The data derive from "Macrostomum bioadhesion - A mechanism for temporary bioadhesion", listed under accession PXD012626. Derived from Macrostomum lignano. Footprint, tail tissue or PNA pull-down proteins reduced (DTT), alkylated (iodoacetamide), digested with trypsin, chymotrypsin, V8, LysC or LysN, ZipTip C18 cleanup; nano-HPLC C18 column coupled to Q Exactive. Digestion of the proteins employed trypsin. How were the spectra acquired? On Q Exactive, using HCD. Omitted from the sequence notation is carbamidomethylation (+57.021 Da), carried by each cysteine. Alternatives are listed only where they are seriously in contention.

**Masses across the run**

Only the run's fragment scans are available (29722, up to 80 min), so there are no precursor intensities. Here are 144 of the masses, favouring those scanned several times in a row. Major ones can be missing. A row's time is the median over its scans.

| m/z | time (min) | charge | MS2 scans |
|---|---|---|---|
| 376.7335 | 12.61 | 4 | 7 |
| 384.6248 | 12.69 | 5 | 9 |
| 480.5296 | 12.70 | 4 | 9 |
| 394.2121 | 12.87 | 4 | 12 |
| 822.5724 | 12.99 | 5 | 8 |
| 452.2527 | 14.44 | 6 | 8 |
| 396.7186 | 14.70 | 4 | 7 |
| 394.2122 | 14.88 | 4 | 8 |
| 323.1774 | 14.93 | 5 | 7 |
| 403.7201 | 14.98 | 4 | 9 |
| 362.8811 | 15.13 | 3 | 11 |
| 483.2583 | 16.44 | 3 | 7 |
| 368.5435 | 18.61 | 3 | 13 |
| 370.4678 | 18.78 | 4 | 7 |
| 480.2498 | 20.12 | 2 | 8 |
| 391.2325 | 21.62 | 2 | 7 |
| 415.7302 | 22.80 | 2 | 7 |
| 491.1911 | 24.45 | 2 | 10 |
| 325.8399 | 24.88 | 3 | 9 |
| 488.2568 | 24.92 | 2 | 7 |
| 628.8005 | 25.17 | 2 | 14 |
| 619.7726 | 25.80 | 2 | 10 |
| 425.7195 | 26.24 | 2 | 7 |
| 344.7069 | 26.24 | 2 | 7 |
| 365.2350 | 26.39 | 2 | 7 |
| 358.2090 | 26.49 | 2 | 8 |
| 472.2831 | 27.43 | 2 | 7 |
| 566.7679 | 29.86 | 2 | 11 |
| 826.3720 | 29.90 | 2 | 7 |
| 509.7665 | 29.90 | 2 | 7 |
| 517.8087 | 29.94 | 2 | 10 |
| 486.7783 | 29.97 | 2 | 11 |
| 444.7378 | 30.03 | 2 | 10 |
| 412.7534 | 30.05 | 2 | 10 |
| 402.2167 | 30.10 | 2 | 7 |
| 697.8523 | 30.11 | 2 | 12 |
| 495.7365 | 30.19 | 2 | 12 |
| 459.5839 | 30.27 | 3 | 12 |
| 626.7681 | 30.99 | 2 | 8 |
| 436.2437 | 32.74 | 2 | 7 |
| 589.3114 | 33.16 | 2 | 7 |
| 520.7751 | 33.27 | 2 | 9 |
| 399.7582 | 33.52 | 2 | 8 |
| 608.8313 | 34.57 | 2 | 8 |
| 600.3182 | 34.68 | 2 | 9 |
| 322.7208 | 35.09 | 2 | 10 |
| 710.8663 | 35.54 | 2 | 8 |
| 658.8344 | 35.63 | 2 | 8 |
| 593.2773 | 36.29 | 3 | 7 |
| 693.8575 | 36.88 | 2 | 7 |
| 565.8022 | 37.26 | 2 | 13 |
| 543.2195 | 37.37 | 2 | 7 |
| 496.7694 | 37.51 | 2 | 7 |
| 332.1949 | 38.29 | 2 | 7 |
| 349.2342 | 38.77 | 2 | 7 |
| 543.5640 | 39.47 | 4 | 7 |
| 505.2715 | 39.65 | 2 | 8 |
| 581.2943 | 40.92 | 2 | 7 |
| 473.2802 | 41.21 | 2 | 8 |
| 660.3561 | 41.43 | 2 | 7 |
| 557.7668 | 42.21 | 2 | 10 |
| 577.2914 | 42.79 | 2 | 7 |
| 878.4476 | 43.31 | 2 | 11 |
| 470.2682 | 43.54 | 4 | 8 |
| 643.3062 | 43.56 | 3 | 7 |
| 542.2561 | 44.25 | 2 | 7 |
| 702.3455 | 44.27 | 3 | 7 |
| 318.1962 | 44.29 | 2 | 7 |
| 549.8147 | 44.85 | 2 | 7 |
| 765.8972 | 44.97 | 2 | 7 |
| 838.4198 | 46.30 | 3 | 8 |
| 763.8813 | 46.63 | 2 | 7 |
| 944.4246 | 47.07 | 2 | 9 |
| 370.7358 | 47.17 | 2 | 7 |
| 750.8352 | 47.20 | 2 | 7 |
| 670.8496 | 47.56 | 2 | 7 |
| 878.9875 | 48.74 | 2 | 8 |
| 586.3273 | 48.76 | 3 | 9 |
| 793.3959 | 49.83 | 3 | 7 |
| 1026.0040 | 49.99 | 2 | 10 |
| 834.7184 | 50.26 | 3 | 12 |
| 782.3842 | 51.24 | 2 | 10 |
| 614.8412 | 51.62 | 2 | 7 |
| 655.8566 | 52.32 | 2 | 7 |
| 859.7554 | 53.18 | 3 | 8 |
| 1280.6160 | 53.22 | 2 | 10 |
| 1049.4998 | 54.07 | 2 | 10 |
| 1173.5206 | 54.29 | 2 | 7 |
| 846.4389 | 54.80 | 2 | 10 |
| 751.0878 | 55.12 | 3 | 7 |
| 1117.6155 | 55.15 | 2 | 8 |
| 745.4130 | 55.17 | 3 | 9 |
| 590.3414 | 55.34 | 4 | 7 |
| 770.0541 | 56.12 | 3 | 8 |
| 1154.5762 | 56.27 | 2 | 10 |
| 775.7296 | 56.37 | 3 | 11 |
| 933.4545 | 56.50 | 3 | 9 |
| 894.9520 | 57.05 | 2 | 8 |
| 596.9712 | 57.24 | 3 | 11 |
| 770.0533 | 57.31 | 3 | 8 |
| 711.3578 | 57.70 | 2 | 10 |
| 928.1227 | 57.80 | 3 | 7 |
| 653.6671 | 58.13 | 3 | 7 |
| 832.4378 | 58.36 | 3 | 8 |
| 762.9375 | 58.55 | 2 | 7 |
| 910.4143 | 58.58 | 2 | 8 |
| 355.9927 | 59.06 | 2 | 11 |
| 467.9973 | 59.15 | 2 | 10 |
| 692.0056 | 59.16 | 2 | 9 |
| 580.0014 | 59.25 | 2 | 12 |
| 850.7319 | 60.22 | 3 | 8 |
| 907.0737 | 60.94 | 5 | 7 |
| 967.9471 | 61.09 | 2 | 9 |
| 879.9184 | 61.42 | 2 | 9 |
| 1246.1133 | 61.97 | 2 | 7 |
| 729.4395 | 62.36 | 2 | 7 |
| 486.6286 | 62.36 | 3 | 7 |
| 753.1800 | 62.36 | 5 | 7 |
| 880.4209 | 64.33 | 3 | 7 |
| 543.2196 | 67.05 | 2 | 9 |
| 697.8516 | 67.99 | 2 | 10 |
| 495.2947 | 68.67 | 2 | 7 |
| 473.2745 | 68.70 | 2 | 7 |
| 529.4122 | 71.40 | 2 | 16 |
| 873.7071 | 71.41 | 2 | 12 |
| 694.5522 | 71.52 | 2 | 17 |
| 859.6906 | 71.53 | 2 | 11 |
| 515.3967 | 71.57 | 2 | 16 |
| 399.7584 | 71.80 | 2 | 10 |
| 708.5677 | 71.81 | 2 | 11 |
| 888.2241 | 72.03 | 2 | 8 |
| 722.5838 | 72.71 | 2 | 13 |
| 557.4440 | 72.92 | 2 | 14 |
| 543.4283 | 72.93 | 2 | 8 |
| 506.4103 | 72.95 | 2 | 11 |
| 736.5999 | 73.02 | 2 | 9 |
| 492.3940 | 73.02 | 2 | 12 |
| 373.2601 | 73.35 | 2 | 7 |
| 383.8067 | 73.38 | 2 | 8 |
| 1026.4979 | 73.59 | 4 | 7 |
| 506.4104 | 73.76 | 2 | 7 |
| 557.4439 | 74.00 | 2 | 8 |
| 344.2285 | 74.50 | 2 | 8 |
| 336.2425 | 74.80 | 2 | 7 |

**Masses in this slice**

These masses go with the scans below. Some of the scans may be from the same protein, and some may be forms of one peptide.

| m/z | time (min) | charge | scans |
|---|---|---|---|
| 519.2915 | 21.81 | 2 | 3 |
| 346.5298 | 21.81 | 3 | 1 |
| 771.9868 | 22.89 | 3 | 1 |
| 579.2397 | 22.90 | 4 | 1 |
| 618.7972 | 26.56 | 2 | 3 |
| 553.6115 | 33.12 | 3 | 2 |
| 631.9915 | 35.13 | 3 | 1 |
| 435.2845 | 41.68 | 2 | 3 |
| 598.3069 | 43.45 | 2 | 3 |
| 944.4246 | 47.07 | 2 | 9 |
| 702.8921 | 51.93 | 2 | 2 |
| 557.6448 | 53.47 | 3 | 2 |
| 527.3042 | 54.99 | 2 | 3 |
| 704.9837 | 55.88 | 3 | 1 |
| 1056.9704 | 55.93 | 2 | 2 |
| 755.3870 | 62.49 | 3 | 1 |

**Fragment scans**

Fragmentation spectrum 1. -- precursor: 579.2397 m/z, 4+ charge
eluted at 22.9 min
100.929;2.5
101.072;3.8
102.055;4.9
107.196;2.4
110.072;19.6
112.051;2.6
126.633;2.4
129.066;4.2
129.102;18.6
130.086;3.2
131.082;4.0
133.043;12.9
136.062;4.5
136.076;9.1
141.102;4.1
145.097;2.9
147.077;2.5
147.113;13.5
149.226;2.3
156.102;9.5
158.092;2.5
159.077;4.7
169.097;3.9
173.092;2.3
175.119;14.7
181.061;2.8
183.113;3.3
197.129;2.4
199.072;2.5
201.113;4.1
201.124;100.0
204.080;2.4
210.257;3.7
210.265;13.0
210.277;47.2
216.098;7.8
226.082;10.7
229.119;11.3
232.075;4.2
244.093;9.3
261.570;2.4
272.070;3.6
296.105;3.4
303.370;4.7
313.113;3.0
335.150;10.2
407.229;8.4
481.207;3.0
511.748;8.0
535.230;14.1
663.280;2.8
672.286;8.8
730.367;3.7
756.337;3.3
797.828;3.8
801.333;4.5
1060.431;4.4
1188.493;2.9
Interpreted peaks: 175.119 [y(1)]; 335.150 [y(2)]; 535.230 [y(4)]; 672.286 [y(5)]; 801.333 [y(6)]; 1060.431 [y(8)]; 1188.493 [y(9)]; 663.280 [y(10) 2+]; 229.119 [b(2)]; 158.092 [y(1)-NH3]; 797.828 [y(13)-NH3 2+]; 201.124 [a(2)]; 131.082 [internal-GT-CO]; 159.077 [internal-GT]; 204.080 [internal-CA-CO]; 216.098 [internal-NE-CO]; 226.082 [internal-NE-H2O]; 232.075 [internal-CA]; 244.093 [internal-NE]; 101.072 [immonium Q]; 102.055 [immonium E]; 110.072 [immonium H]; 133.043 [immonium C(cam)]
Peptide call: DINECAQGTHQCVEHAECR
P(correct): 99%

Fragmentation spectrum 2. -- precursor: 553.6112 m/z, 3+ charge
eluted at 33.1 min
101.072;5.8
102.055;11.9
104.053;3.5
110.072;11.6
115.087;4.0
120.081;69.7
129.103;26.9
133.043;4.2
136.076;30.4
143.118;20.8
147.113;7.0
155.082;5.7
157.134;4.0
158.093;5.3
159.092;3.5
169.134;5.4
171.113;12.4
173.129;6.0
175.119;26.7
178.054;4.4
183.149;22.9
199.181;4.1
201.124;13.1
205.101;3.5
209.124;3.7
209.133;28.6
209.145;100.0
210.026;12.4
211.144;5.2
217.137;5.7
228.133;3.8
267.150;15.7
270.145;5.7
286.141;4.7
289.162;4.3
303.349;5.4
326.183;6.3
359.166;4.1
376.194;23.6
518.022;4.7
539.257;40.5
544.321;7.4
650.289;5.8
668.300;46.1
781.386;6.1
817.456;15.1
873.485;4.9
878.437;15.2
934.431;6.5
Interpreted peaks: 175.119 [y(1)]; 289.162 [y(3)]; 376.194 [y(4)]; 539.257 [y(5)]; 668.300 [y(6)]; 781.386 [b(6)]; 878.437 [b(7)]; 158.093 [y(1)-NH3]; 359.166 [y(4)-NH3]; 650.289 [y(6)-H2O]; 267.150 [a(2)]; 183.149 [internal-PI-CO]; 211.144 [internal-PI]; 101.072 [immonium Q]; 102.055 [immonium E]; 120.081 [immonium F]; 136.076 [immonium Y]
Peptide call: FFKEQTPIEYSGGR
P(correct): 99%

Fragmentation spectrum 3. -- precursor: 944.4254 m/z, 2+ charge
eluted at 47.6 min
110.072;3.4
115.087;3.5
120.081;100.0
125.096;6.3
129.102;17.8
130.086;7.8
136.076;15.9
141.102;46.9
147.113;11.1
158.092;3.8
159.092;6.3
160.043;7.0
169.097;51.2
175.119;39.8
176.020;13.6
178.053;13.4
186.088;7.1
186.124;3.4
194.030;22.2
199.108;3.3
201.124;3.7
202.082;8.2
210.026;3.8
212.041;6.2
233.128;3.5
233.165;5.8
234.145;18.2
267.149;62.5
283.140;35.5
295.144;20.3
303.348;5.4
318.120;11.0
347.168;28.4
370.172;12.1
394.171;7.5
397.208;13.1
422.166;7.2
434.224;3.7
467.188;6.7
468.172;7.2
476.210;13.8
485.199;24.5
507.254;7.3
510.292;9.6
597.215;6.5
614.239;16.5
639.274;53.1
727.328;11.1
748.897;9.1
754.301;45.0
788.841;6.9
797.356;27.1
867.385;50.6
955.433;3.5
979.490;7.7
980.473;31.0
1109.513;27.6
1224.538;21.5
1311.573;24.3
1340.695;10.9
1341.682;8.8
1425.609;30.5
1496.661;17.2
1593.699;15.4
Interpreted peaks: 175.119 [y(1)]; 347.168 [y(3)]; 476.210 [y(4)]; 639.274 [y(5)]; 754.301 [y(6)]; 867.385 [y(7)]; 980.473 [y(8)]; 1109.513 [y(9)]; 1224.538 [y(10)]; 1311.573 [y(11)]; 1425.609 [y(12)]; 1496.661 [y(13)]; 1593.699 [y(14)]; 797.356 [y(14) 2+]; 295.144 [b(2)]; 158.092 [y(1)-NH3]; 788.841 [y(14)-NH3 2+]; 267.149 [a(2)]; 141.102 [internal-PA-CO]; 169.097 [internal-PA]; 186.088 [internal-AN]; 202.082 [internal-NS]; 283.140 [internal-PAN]; 370.172 [internal-PANS]; 485.199 [internal-PANSD]; 614.239 [internal-PANSDE]; 120.081 [immonium F]; 136.076 [immonium Y]
Peptide call: FFPANSDEIIDYEGDR
P(correct): 99%

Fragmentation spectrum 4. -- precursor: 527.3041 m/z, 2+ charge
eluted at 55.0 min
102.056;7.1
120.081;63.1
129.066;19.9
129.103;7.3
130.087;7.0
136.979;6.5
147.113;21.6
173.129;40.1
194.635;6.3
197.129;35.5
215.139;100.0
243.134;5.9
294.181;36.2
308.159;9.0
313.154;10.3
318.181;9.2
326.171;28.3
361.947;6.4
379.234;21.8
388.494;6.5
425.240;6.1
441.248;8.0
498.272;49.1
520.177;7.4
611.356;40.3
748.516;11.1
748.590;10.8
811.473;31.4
Interpreted peaks: 147.113 [y(1)]; 294.181 [y(2)]; 441.248 [y(3)]; 498.272 [y(4)]; 611.356 [y(5)]; 811.473 [y(7)]; 243.134 [b(2)]; 129.103 [y(1)-H2O]; 130.087 [y(1)-NH3]; 326.171 [b(3)-H2O]; 425.240 [b(4)-H2O]; 102.056 [a(1)]; 215.139 [a(2)]; 318.181 [internal-IGF]; 120.081 [immonium F]
Peptide call: EITVIGFFK
P(correct): 99%

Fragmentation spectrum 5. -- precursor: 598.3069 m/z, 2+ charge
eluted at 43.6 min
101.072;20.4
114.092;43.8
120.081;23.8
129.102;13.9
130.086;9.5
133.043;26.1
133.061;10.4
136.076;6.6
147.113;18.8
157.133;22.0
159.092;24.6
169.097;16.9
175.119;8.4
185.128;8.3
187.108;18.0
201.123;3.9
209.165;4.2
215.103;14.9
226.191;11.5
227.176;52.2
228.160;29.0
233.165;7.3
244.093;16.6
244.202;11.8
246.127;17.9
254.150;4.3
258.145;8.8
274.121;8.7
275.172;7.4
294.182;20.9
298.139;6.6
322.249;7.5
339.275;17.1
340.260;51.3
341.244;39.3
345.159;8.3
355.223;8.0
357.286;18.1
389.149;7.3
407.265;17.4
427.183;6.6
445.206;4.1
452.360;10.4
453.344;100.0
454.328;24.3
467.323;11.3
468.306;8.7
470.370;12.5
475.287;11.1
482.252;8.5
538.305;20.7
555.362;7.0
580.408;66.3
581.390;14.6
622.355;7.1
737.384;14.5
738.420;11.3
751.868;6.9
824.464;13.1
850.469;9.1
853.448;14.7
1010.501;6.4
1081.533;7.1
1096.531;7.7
Interpreted peaks: 147.113 [y(1)]; 294.182 [y(2)]; 407.265 [y(3)]; 538.305 [y(4)]; 738.420 [y(6)]; 853.448 [y(7)]; 1096.531 [y(9)]; 215.103 [b(2)]; 129.102 [y(1)-H2O]; 130.086 [y(1)-NH3]; 482.252 [y(8)-H2O 2+]; 187.108 [a(2)]; 101.072 [immonium Q]; 120.081 [immonium F]
Peptide call: VDQDTVMLFK
P(correct): 99%
Probably mixed in: IACLDFSLQK (2+), giving 185.128 [b(2)]; 275.172 [y(2)]; 345.159 [b(3)]; 475.287 [y(4)]; 622.355 [y(5)]; 737.384 [y(6)]; 850.469 [y(7)]; 1010.501 [y(8)]; 1081.533 [y(9)]

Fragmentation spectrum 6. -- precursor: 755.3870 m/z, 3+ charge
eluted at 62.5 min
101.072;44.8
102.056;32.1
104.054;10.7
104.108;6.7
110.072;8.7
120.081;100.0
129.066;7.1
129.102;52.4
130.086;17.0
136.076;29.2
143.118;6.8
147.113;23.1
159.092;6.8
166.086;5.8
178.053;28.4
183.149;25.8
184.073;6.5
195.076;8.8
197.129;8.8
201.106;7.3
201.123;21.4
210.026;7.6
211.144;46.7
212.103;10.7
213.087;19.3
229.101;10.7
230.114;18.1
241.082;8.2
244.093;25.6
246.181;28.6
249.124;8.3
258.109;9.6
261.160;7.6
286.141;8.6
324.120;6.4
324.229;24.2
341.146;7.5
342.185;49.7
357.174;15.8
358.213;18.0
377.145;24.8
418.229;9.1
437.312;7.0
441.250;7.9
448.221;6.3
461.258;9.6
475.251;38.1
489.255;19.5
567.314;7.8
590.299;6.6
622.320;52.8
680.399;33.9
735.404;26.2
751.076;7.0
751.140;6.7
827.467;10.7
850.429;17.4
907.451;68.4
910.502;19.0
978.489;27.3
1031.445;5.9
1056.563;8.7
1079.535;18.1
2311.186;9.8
Interpreted peaks: 147.113 [y(1)]; 246.181 [y(2)]; 418.229 [y(4)]; 475.251 [y(5)]; 622.320 [y(6)]; 735.404 [y(7)]; 850.429 [y(8)]; 907.451 [y(9)]; 978.489 [y(10)]; 1079.535 [y(11)]; 211.144 [b(2)]; 324.229 [b(3)]; 437.312 [b(4)]; 680.399 [b(6)]; 827.467 [b(7)]; 1056.563 [b(9)]; 129.102 [y(1)-H2O]; 130.086 [y(1)-NH3]; 201.106 [y(4)-NH3 2+]; 910.502 [b(8)-H2O]; 183.149 [a(2)]; 129.066 [internal-AG]; 212.103 [internal-TQ-H2O]; 230.114 [internal-TQ]; 244.093 [internal-NE]; 249.124 [internal-FT]; 258.109 [internal-QE]; 261.160 [internal-IF]; 286.141 [internal-GDI]; 357.174 [internal-INE]; 377.145 [internal-FGGD]; 567.314 [internal-PLINE]; 101.072 [immonium Q]; 102.056 [immonium E]; 120.081 [immonium F]
Peptide call: LPLINEFTQETAGDIFGGDVK
P(correct): 99%

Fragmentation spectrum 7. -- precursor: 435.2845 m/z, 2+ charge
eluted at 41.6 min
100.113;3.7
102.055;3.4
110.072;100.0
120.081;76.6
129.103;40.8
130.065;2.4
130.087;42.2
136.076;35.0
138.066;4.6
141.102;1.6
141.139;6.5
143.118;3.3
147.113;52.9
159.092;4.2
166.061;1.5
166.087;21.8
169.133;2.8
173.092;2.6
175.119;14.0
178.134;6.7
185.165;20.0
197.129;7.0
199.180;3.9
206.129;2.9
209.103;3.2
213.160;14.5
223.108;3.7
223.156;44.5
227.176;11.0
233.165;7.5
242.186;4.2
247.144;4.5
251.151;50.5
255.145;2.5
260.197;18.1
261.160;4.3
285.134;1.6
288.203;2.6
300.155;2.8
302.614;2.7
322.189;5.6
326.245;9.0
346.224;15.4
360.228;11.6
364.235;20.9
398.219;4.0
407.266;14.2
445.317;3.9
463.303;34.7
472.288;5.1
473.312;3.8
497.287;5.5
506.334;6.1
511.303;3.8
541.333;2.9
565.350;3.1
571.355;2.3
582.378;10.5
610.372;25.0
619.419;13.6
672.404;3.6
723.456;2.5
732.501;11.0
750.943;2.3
Interpreted peaks: 147.113 [y(1)]; 260.197 [y(2)]; 407.266 [y(3)]; 506.334 [y(4)]; 619.419 [y(5)]; 732.501 [y(6)]; 251.151 [b(2)]; 364.235 [b(3)]; 463.303 [b(4)]; 610.372 [b(5)]; 723.456 [b(6)]; 129.103 [y(1)-H2O]; 130.087 [y(1)-NH3]; 242.186 [y(2)-H2O]; 346.224 [b(3)-H2O]; 223.156 [a(2)]; 582.378 [a(5)]; 185.165 [internal-LV-CO]; 199.180 [internal-LL-CO]; 213.160 [internal-LV]; 227.176 [internal-LL]; 233.165 [internal-FL-CO]; 247.144 [internal-VF]; 261.160 [internal-FL]; 326.245 [internal-LLV]; 360.228 [internal-LVF]; 473.312 [internal-LLVF]; 110.072 [immonium H]; 120.081 [immonium F]
Peptide call: HLLVFLK
P(correct): 99%

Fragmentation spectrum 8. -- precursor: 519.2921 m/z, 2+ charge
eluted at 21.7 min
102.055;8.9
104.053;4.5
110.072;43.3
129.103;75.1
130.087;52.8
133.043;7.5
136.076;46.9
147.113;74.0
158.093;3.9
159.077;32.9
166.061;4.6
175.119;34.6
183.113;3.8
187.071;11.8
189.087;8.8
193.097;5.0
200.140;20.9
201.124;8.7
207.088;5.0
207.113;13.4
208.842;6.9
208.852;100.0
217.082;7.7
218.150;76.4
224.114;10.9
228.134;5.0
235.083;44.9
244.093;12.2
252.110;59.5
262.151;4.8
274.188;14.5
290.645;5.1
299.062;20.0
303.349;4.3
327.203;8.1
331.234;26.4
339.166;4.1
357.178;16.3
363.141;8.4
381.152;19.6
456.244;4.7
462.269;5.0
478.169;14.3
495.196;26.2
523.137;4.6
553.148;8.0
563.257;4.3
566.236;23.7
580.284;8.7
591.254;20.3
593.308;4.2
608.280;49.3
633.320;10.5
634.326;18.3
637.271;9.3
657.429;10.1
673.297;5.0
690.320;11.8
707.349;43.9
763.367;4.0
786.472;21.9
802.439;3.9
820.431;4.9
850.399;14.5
Interpreted peaks: 147.113 [y(1)]; 218.150 [y(2)]; 331.234 [y(3)]; 657.429 [y(6)]; 786.472 [y(7)]; 462.269 [y(8) 2+]; 252.110 [b(2)]; 381.152 [b(3)]; 495.196 [b(4)]; 608.280 [b(5)]; 707.349 [b(6)]; 820.431 [b(7)]; 129.103 [y(1)-H2O]; 130.087 [y(1)-NH3]; 200.140 [y(2)-H2O]; 201.124 [y(2)-NH3]; 235.083 [b(2)-NH3]; 363.141 [b(3)-H2O]; 478.169 [b(4)-NH3]; 591.254 [b(5)-NH3]; 690.320 [b(6)-NH3]; 224.114 [a(2)]; 580.284 [a(5)]; 228.134 [internal-NI]; 244.093 [internal-EN]; 327.203 [internal-NIV]; 339.166 [internal-ENI-H2O]; 357.178 [internal-ENI]; 456.244 [internal-ENIV]; 102.055 [immonium E]; 110.072 [immonium H]
Peptide call: NHENIVIAK
P(correct): 99%

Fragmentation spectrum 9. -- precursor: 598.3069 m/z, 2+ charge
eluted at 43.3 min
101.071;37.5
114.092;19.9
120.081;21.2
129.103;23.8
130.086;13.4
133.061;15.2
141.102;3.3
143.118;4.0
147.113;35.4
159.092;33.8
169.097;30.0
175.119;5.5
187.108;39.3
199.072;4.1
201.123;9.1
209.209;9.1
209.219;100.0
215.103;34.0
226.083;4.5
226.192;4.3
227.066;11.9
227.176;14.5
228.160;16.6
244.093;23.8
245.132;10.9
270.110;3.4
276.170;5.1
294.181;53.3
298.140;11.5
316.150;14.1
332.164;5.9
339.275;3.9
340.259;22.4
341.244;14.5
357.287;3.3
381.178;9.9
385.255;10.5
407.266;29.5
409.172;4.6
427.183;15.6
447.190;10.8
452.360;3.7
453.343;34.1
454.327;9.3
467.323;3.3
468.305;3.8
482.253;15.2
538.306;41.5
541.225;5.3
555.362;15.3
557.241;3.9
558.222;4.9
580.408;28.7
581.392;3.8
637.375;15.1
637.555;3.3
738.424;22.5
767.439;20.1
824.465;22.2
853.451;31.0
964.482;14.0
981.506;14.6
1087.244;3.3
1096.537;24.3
The same precursor as scan 5 and at about the same time. Recurring here: that scan's b(2), y(1), y(2), y(3), y(4), y(6), y(7) and y(9).
Interpreted peaks: 147.113 [y(1)]; 294.181 [y(2)]; 407.266 [y(3)]; 538.306 [y(4)]; 637.375 [y(5)]; 738.424 [y(6)]; 853.451 [y(7)]; 981.506 [y(8)]; 1096.537 [y(9)]; 215.103 [b(2)]; 129.103 [y(1)-H2O]; 130.086 [y(1)-NH3]; 276.170 [y(2)-H2O]; 964.482 [y(8)-NH3]; 482.253 [y(8)-H2O 2+]; 541.225 [b(5)-H2O]; 187.108 [a(2)]; 298.140 [internal-DTV-H2O]; 316.150 [internal-DTV]; 332.164 [internal-TVM]; 447.190 [internal-DTVM]; 101.071 [immonium Q]; 120.081 [immonium F]
Peptide call: VDQDTVMLFK
P(correct): 99%

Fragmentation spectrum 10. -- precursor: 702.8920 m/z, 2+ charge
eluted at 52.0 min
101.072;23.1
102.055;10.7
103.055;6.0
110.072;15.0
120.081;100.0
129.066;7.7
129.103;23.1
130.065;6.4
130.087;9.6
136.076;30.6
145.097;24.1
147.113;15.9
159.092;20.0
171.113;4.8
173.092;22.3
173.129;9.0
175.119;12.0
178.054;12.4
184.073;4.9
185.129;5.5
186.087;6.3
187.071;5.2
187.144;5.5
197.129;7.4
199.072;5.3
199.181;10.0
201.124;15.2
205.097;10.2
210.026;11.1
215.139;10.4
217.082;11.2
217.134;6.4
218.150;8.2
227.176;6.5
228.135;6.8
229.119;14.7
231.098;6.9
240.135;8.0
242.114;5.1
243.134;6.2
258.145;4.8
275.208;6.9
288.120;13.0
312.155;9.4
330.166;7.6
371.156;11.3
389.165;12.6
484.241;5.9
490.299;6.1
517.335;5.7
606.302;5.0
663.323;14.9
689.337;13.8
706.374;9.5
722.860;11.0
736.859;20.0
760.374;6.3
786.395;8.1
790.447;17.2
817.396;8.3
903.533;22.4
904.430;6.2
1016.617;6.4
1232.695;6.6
Interpreted peaks: 147.113 [y(1)]; 275.208 [y(2)]; 517.335 [y(4)]; 790.447 [y(6)]; 903.533 [y(7)]; 1016.617 [y(8)]; 1232.695 [y(10)]; 173.092 [b(2)]; 288.120 [b(3)]; 389.165 [b(4)]; 129.103 [y(1)-H2O]; 130.087 [y(1)-NH3]; 371.156 [b(4)-H2O]; 484.241 [b(5)-H2O]; 145.097 [a(2)]; 312.155 [internal-DTI-H2O]; 330.166 [internal-DTI]; 102.055 [immonium E]; 159.092 [immonium W]
Peptide call: TADTIISWLEKK
P(correct): 99%

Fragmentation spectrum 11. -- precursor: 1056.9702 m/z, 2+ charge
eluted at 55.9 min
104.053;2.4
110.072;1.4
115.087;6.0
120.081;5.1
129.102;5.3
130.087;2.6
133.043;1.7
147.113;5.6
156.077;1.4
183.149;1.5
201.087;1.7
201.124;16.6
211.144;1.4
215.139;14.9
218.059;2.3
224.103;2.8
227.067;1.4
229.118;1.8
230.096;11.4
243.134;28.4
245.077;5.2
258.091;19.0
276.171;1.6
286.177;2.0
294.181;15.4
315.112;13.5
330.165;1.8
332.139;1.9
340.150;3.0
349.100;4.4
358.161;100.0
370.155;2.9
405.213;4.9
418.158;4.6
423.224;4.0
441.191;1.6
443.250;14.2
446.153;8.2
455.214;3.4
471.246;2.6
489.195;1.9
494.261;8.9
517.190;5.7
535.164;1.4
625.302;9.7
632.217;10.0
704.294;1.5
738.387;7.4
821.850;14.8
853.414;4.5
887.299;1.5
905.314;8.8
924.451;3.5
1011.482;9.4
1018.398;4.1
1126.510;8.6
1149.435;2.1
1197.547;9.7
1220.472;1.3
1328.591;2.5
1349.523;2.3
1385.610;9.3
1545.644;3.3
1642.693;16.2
Interpreted peaks: 147.113 [y(1)]; 294.181 [y(2)]; 423.224 [y(3)]; 494.261 [y(4)]; 625.302 [y(5)]; 738.387 [y(6)]; 853.414 [y(7)]; 924.451 [y(8)]; 1011.482 [y(9)]; 1126.510 [y(10)]; 1197.547 [y(11)]; 1328.591 [y(12)]; 1385.610 [y(13)]; 1545.644 [y(14)]; 1642.693 [y(15)]; 821.850 [y(15) 2+]; 243.134 [b(2)]; 358.161 [b(3)]; 471.246 [b(4)]; 129.102 [y(1)-H2O]; 130.087 [y(1)-NH3]; 276.171 [y(2)-H2O]; 405.213 [y(3)-H2O]; 340.150 [b(3)-H2O]; 215.139 [a(2)]; 330.165 [a(3)]; 443.250 [a(4)]; 183.149 [internal-IP-CO]; 201.087 [internal-AE]; 201.124 [internal-DI-CO]; 211.144 [internal-IP]; 218.059 [internal-CG]; 227.067 [internal-ED-H2O]; 229.118 [internal-DI]; 230.096 [internal-PC-CO]; 245.077 [internal-ED]; 258.091 [internal-PC]; 315.112 [internal-PCG]; 349.100 [internal-CGM]; 446.153 [internal-PCGM]; 455.214 [internal-EDIP]; 517.190 [internal-PCGMA]; 632.217 [internal-PCGMAD]; 104.053 [immonium M]; 120.081 [immonium F]; 133.043 [immonium C(cam)]
Peptide call: LEDIPCGMADSADIMAEFK
P(correct): 99%

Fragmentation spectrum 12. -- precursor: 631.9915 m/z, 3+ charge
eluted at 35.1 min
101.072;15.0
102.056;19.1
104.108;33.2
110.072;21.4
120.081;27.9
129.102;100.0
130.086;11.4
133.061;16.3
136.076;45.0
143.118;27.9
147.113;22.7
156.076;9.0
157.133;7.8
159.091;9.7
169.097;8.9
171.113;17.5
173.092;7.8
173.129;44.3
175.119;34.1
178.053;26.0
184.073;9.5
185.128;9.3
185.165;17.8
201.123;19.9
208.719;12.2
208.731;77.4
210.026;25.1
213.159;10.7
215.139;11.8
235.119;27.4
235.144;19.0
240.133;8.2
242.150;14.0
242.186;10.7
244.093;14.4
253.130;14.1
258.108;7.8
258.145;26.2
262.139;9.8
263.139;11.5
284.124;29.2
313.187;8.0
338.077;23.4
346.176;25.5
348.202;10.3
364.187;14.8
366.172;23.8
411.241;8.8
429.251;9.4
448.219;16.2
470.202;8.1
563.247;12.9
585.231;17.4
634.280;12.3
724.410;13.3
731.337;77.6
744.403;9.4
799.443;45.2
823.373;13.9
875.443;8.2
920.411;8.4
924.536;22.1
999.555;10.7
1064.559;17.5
Interpreted peaks: 147.113 [y(1)]; 262.139 [y(2)]; 448.219 [y(3)]; 563.247 [y(4)]; 634.280 [y(5)]; 731.337 [y(6)]; 366.172 [y(6) 2+]; 242.186 [b(2)]; 1064.559 [b(9)]; 129.102 [y(1)-H2O]; 130.086 [y(1)-NH3]; 101.072 [immonium Q]; 102.056 [immonium E]; 110.072 [immonium H]; 159.091 [immonium W]
Peptide call: LKPHLMSQEVPADWDK
P(correct): 99%

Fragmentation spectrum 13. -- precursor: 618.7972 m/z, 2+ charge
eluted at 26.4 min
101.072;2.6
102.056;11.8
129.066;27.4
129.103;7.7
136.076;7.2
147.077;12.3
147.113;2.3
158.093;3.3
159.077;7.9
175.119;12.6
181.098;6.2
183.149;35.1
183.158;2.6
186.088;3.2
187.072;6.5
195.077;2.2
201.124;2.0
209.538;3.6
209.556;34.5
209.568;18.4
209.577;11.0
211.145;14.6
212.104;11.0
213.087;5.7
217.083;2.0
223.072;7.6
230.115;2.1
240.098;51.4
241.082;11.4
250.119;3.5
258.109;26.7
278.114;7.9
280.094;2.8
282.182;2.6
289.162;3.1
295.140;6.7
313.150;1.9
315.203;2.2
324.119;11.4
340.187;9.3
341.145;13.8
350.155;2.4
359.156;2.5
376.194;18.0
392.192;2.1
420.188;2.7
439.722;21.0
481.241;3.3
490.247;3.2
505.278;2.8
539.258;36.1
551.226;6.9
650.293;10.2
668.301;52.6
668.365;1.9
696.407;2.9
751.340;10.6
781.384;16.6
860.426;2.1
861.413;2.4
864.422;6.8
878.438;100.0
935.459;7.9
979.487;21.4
Compared with scan 2, the neutral mass is about 422.23 Da lighter. Shared peaks include that scan's y(1), y(3), y(4), y(5) and y(6). Shifted by that mass: that scan's b(6) to 359.156 (b(3) here).
Interpreted peaks: 175.119 [y(1)]; 289.162 [y(3)]; 376.194 [y(4)]; 539.258 [y(5)]; 668.301 [y(6)]; 781.384 [y(7)]; 878.438 [y(8)]; 439.722 [y(8) 2+]; 979.487 [y(9)]; 490.247 [y(9) 2+]; 258.109 [b(2)]; 359.156 [b(3)]; 158.093 [y(1)-NH3]; 650.293 [y(6)-H2O]; 860.426 [y(8)-H2O]; 481.241 [y(9)-H2O 2+]; 240.098 [b(2)-H2O]; 241.082 [b(2)-NH3]; 341.145 [b(3)-H2O]; 102.056 [a(1)]; 230.115 [a(2)]; 183.149 [internal-PI-CO]; 211.145 [internal-PI]; 340.187 [internal-PIE]; 101.072 [immonium Q]; 136.076 [immonium Y]
Peptide call: EQTPIEYSGGR
P(correct): 99%

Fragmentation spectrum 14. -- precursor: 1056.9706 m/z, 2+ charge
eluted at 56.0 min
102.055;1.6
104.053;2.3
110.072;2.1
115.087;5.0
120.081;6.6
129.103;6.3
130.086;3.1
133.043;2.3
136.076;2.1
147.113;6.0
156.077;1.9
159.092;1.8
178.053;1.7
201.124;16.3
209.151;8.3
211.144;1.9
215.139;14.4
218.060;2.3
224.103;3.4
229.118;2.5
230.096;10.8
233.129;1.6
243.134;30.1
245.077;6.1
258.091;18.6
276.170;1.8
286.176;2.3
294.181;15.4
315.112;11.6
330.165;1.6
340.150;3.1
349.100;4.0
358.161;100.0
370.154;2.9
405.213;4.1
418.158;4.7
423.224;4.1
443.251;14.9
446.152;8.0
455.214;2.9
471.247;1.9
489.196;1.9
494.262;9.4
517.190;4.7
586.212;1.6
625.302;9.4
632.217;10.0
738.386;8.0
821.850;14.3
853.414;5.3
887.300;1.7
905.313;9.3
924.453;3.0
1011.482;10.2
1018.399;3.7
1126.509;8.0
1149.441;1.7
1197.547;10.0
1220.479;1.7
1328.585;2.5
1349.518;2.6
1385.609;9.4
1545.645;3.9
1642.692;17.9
The same precursor as scan 11 and at about the same time. Shared peaks include that scan's y(9), y(10), y(11), y(12), y(13), y(14), y(15) and y(15) 2+.
Interpreted peaks: 147.113 [y(1)]; 294.181 [y(2)]; 423.224 [y(3)]; 494.262 [y(4)]; 625.302 [y(5)]; 738.386 [y(6)]; 853.414 [y(7)]; 924.453 [y(8)]; 1011.482 [y(9)]; 1126.509 [y(10)]; 1197.547 [y(11)]; 1328.585 [y(12)]; 1385.609 [y(13)]; 1545.645 [y(14)]; 1642.692 [y(15)]; 821.850 [y(15) 2+]; 243.134 [b(2)]; 358.161 [b(3)]; 471.247 [b(4)]; 129.103 [y(1)-H2O]; 130.086 [y(1)-NH3]; 276.170 [y(2)-H2O]; 405.213 [y(3)-H2O]; 340.150 [b(3)-H2O]; 215.139 [a(2)]; 330.165 [a(3)]; 443.251 [a(4)]; 201.124 [internal-DI-CO]; 211.144 [internal-IP]; 218.060 [internal-CG]; 229.118 [internal-DI]; 230.096 [internal-PC-CO]; 245.077 [internal-ED]; 258.091 [internal-PC]; 315.112 [internal-PCG]; 349.100 [internal-CGM]; 446.152 [internal-PCGM]; 455.214 [internal-EDIP]; 517.190 [internal-PCGMA]; 632.217 [internal-PCGMAD]; 102.055 [immonium E]; 104.053 [immonium M]; 120.081 [immonium F]; 133.043 [immonium C(cam)]
Peptide call: LEDIPCGMADSADIMAEFK
P(correct): 99%

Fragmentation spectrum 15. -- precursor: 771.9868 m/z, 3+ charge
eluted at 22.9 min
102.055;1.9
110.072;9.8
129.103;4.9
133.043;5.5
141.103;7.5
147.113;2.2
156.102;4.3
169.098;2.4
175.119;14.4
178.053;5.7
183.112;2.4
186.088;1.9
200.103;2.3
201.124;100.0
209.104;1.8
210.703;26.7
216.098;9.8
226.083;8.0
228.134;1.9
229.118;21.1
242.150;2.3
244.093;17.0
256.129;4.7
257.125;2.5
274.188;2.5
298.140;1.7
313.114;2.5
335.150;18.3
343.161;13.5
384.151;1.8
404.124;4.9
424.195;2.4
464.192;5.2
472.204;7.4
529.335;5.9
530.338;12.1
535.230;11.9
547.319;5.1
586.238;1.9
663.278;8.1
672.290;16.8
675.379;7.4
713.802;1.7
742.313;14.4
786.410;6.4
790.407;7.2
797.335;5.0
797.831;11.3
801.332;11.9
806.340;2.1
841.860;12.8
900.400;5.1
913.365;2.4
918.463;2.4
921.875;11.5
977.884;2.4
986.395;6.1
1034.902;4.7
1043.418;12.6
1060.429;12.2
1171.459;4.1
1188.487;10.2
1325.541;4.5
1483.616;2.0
Same neutral mass as scan 1, at another charge and at about the same time. Shared peaks include that scan's y(1), y(2), y(4), y(5), y(6), y(8), y(9) and y(10) 2+.
Interpreted peaks: 175.119 [y(1)]; 335.150 [y(2)]; 464.192 [y(3)]; 535.230 [y(4)]; 672.290 [y(5)]; 801.332 [y(6)]; 900.400 [y(7)]; 1060.429 [y(8)]; 1188.487 [y(9)]; 1325.541 [y(10)]; 663.278 [y(10) 2+]; 713.802 [y(11) 2+]; 1483.616 [y(12)]; 742.313 [y(12) 2+]; 806.340 [y(13) 2+]; 841.860 [y(14) 2+]; 921.875 [y(15) 2+]; 986.395 [y(16) 2+]; 1043.418 [y(17) 2+]; 229.118 [b(2)]; 343.161 [b(3)]; 472.204 [b(4)]; 1171.459 [y(9)-NH3]; 586.238 [y(9)-NH3 2+]; 797.335 [y(13)-H2O 2+]; 797.831 [y(13)-NH3 2+]; 913.365 [y(15)-NH3 2+]; 977.884 [y(16)-NH3 2+]; 1034.902 [y(17)-NH3 2+]; 201.124 [a(2)]; 186.088 [internal-QG]; 200.103 [internal-AQ]; 209.104 [internal-HA]; 216.098 [internal-NE-CO]; 226.083 [internal-NE-H2O]; 228.134 [internal-IN]; 244.093 [internal-NE]; 257.125 [internal-AQG]; 404.124 [internal-NEC]; 424.195 [internal-QGTH]; 102.055 [immonium E]; 110.072 [immonium H]; 133.043 [immonium C(cam)]
Peptide call: DINECAQGTHQCVEHAECR
P(correct): 99%

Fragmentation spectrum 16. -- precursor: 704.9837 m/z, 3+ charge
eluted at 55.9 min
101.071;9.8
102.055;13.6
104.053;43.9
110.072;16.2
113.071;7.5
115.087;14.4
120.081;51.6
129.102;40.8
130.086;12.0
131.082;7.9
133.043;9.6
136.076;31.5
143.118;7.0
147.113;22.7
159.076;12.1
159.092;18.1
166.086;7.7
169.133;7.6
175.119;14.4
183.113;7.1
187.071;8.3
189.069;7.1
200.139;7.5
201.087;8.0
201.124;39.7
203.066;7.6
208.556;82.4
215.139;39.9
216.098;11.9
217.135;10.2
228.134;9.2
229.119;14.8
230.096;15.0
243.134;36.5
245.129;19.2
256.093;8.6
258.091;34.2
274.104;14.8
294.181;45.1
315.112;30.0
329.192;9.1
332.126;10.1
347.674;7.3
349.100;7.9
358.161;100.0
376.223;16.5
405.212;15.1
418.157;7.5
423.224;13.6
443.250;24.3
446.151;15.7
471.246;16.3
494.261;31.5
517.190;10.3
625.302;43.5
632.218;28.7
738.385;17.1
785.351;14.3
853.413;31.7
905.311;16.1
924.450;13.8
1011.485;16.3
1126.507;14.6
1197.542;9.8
The same neutral mass as scan 14, in a different charge state and at about the same time. Recurring here: scan 14's y(4), y(5), y(6), y(7), y(8), y(9), y(10) and y(11).
Interpreted peaks: 147.113 [y(1)]; 294.181 [y(2)]; 423.224 [y(3)]; 494.261 [y(4)]; 625.302 [y(5)]; 738.385 [y(6)]; 853.413 [y(7)]; 924.450 [y(8)]; 1011.485 [y(9)]; 1126.507 [y(10)]; 1197.542 [y(11)]; 243.134 [b(2)]; 358.161 [b(3)]; 471.246 [b(4)]; 785.351 [b(7)]; 129.102 [y(1)-H2O]; 130.086 [y(1)-NH3]; 405.212 [y(3)-H2O]; 215.139 [a(2)]; 443.250 [a(4)]; 131.082 [internal-SA-CO]; 159.076 [internal-SA]; 187.071 [internal-AD]; 189.069 [internal-GM]; 201.087 [internal-AE]; 201.124 [internal-DI-CO]; 203.066 [internal-DS]; 229.119 [internal-DI]; 230.096 [internal-PC-CO]; 256.093 [internal-ADS-H2O]; 258.091 [internal-PC]; 274.104 [internal-ADS]; 315.112 [internal-PCG]; 332.126 [internal-MAE]; 349.100 [internal-CGM]; 446.151 [internal-PCGM]; 517.190 [internal-PCGMA]; 632.218 [internal-PCGMAD]; 102.055 [immonium E]; 104.053 [immonium M]; 120.081 [immonium F]; 133.043 [immonium C(cam)]
Peptide call: LEDIPCGMADSADIMAEFK
P(correct): 99%

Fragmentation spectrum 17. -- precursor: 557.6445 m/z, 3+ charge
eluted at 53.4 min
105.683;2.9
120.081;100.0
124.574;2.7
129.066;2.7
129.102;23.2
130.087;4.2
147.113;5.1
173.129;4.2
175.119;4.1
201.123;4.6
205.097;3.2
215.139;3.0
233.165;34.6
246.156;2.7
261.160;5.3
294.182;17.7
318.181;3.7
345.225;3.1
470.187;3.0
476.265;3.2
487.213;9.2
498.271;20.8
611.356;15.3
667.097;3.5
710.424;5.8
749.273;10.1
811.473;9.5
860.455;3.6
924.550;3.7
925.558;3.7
Against scan 4, this peptide measures about 617.32 Da heavier. Shared peaks include scan 4's y(1), y(2), y(4), y(5) and y(7). Moved by the same mass: scan 4's b(2) to 860.455 (b(7) here).
Interpreted peaks: 147.113 [y(1)]; 294.182 [y(2)]; 498.271 [y(4)]; 611.356 [y(5)]; 710.424 [y(6)]; 811.473 [y(7)]; 924.550 [y(8)]; 261.160 [b(2)]; 860.455 [b(7)]; 129.102 [y(1)-H2O]; 130.087 [y(1)-NH3]; 233.165 [a(2)]; 173.129 [internal-TV-CO]; 201.123 [internal-TV]; 205.097 [internal-GF]; 215.139 [internal-IT]; 318.181 [internal-IGF]; 487.213 [internal-NDKE]; 120.081 [immonium F]; 925.558 [y(8) M+1]
Peptide call: FINDKEITVIGFFK
P(correct): 99%

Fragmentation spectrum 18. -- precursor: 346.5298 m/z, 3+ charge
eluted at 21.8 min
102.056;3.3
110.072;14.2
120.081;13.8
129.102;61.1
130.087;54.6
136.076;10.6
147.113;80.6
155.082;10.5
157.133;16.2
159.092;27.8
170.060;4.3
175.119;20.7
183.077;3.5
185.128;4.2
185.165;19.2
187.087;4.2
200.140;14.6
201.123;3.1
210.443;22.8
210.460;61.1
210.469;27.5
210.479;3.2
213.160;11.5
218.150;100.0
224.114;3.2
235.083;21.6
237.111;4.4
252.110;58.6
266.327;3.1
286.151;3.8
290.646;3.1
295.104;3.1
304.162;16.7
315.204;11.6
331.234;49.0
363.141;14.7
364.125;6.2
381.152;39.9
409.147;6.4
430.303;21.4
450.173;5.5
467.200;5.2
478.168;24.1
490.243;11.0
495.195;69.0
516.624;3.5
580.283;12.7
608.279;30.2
The same neutral mass as scan 8, in a different charge state and at about the same time. Recurring here: scan 8's b(2), b(3), b(4), b(5), y(1), y(2) and y(3).
Interpreted peaks: 147.113 [y(1)]; 218.150 [y(2)]; 331.234 [y(3)]; 430.303 [y(4)]; 252.110 [b(2)]; 381.152 [b(3)]; 495.195 [b(4)]; 608.279 [b(5)]; 129.102 [y(1)-H2O]; 130.087 [y(1)-NH3]; 200.140 [y(2)-H2O]; 201.123 [y(2)-NH3]; 235.083 [b(2)-NH3]; 363.141 [b(3)-H2O]; 364.125 [b(3)-NH3]; 478.168 [b(4)-NH3]; 224.114 [a(2)]; 467.200 [a(4)]; 580.283 [a(5)]; 157.133 [internal-IA-CO]; 185.128 [internal-IA]; 185.165 [internal-IV-CO]; 213.160 [internal-IV]; 102.056 [immonium E]; 110.072 [immonium H]
Peptide call: NHENIVIAK
P(correct): 99%

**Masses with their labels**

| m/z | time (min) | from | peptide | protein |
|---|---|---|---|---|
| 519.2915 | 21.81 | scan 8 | NHENIVIAK | Protein disulfide-isomerase (A0A1I8HRX2) |
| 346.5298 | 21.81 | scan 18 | NHENIVIAK | Protein disulfide-isomerase (A0A1I8HRX2) |
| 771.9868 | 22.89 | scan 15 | DINECAQGTHQCVEHAECR | Uncharacterized protein (A0A267GDJ0) |
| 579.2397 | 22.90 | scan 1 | DINECAQGTHQCVEHAECR | Uncharacterized protein (A0A267GDJ0) |
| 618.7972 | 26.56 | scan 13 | EQTPIEYSGGR | Protein disulfide-isomerase (A0A1I8HRX2) |
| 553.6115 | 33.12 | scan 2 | FFKEQTPIEYSGGR | Protein disulfide-isomerase (A0A1I8HRX2) |
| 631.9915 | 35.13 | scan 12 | LKPHLMSQEVPADWDK | Protein disulfide-isomerase (A0A1I8HRX2) |
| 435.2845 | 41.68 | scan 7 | HLLVFLK | Protein disulfide-isomerase (A0A1I8HRX2) |
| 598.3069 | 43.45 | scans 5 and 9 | VDQDTVMLFK | Protein disulfide-isomerase (A0A1I8HRX2) |
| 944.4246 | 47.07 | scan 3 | FFPANSDEIIDYEGDR | Protein disulfide-isomerase (A0A1I8HRX2) |
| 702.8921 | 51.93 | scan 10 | TADTIISWLEKK | Protein disulfide-isomerase (A0A1I8HRX2) |
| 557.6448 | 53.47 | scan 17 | FINDKEITVIGFFK | Protein disulfide-isomerase (A0A1I8HRX2) |
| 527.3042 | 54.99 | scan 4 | EITVIGFFK | Protein disulfide-isomerase (A0A1I8HRX2) |
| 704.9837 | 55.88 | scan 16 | LEDIPCGMADSADIMAEFK | Protein disulfide-isomerase (A0A1I8HRX2) |
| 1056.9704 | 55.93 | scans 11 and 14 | LEDIPCGMADSADIMAEFK | Protein disulfide-isomerase (A0A1I8HRX2) |
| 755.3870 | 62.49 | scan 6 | LPLINEFTQETAGDIFGGDVK | Protein disulfide-isomerase (A0A1I8HRX2) |

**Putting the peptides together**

- Scans 2, 3, 4, 5, 6, 7, 8, 9, 10, 11, 12, 13, 14, 16, 17 and 18: 12 peptides of Protein disulfide-isomerase (A0A1I8HRX2). These scans cover residues 106-131, 148-161, 179-207, 234-254, 256-262, 352-367, 417-425 and 446-461 of its 493 residues.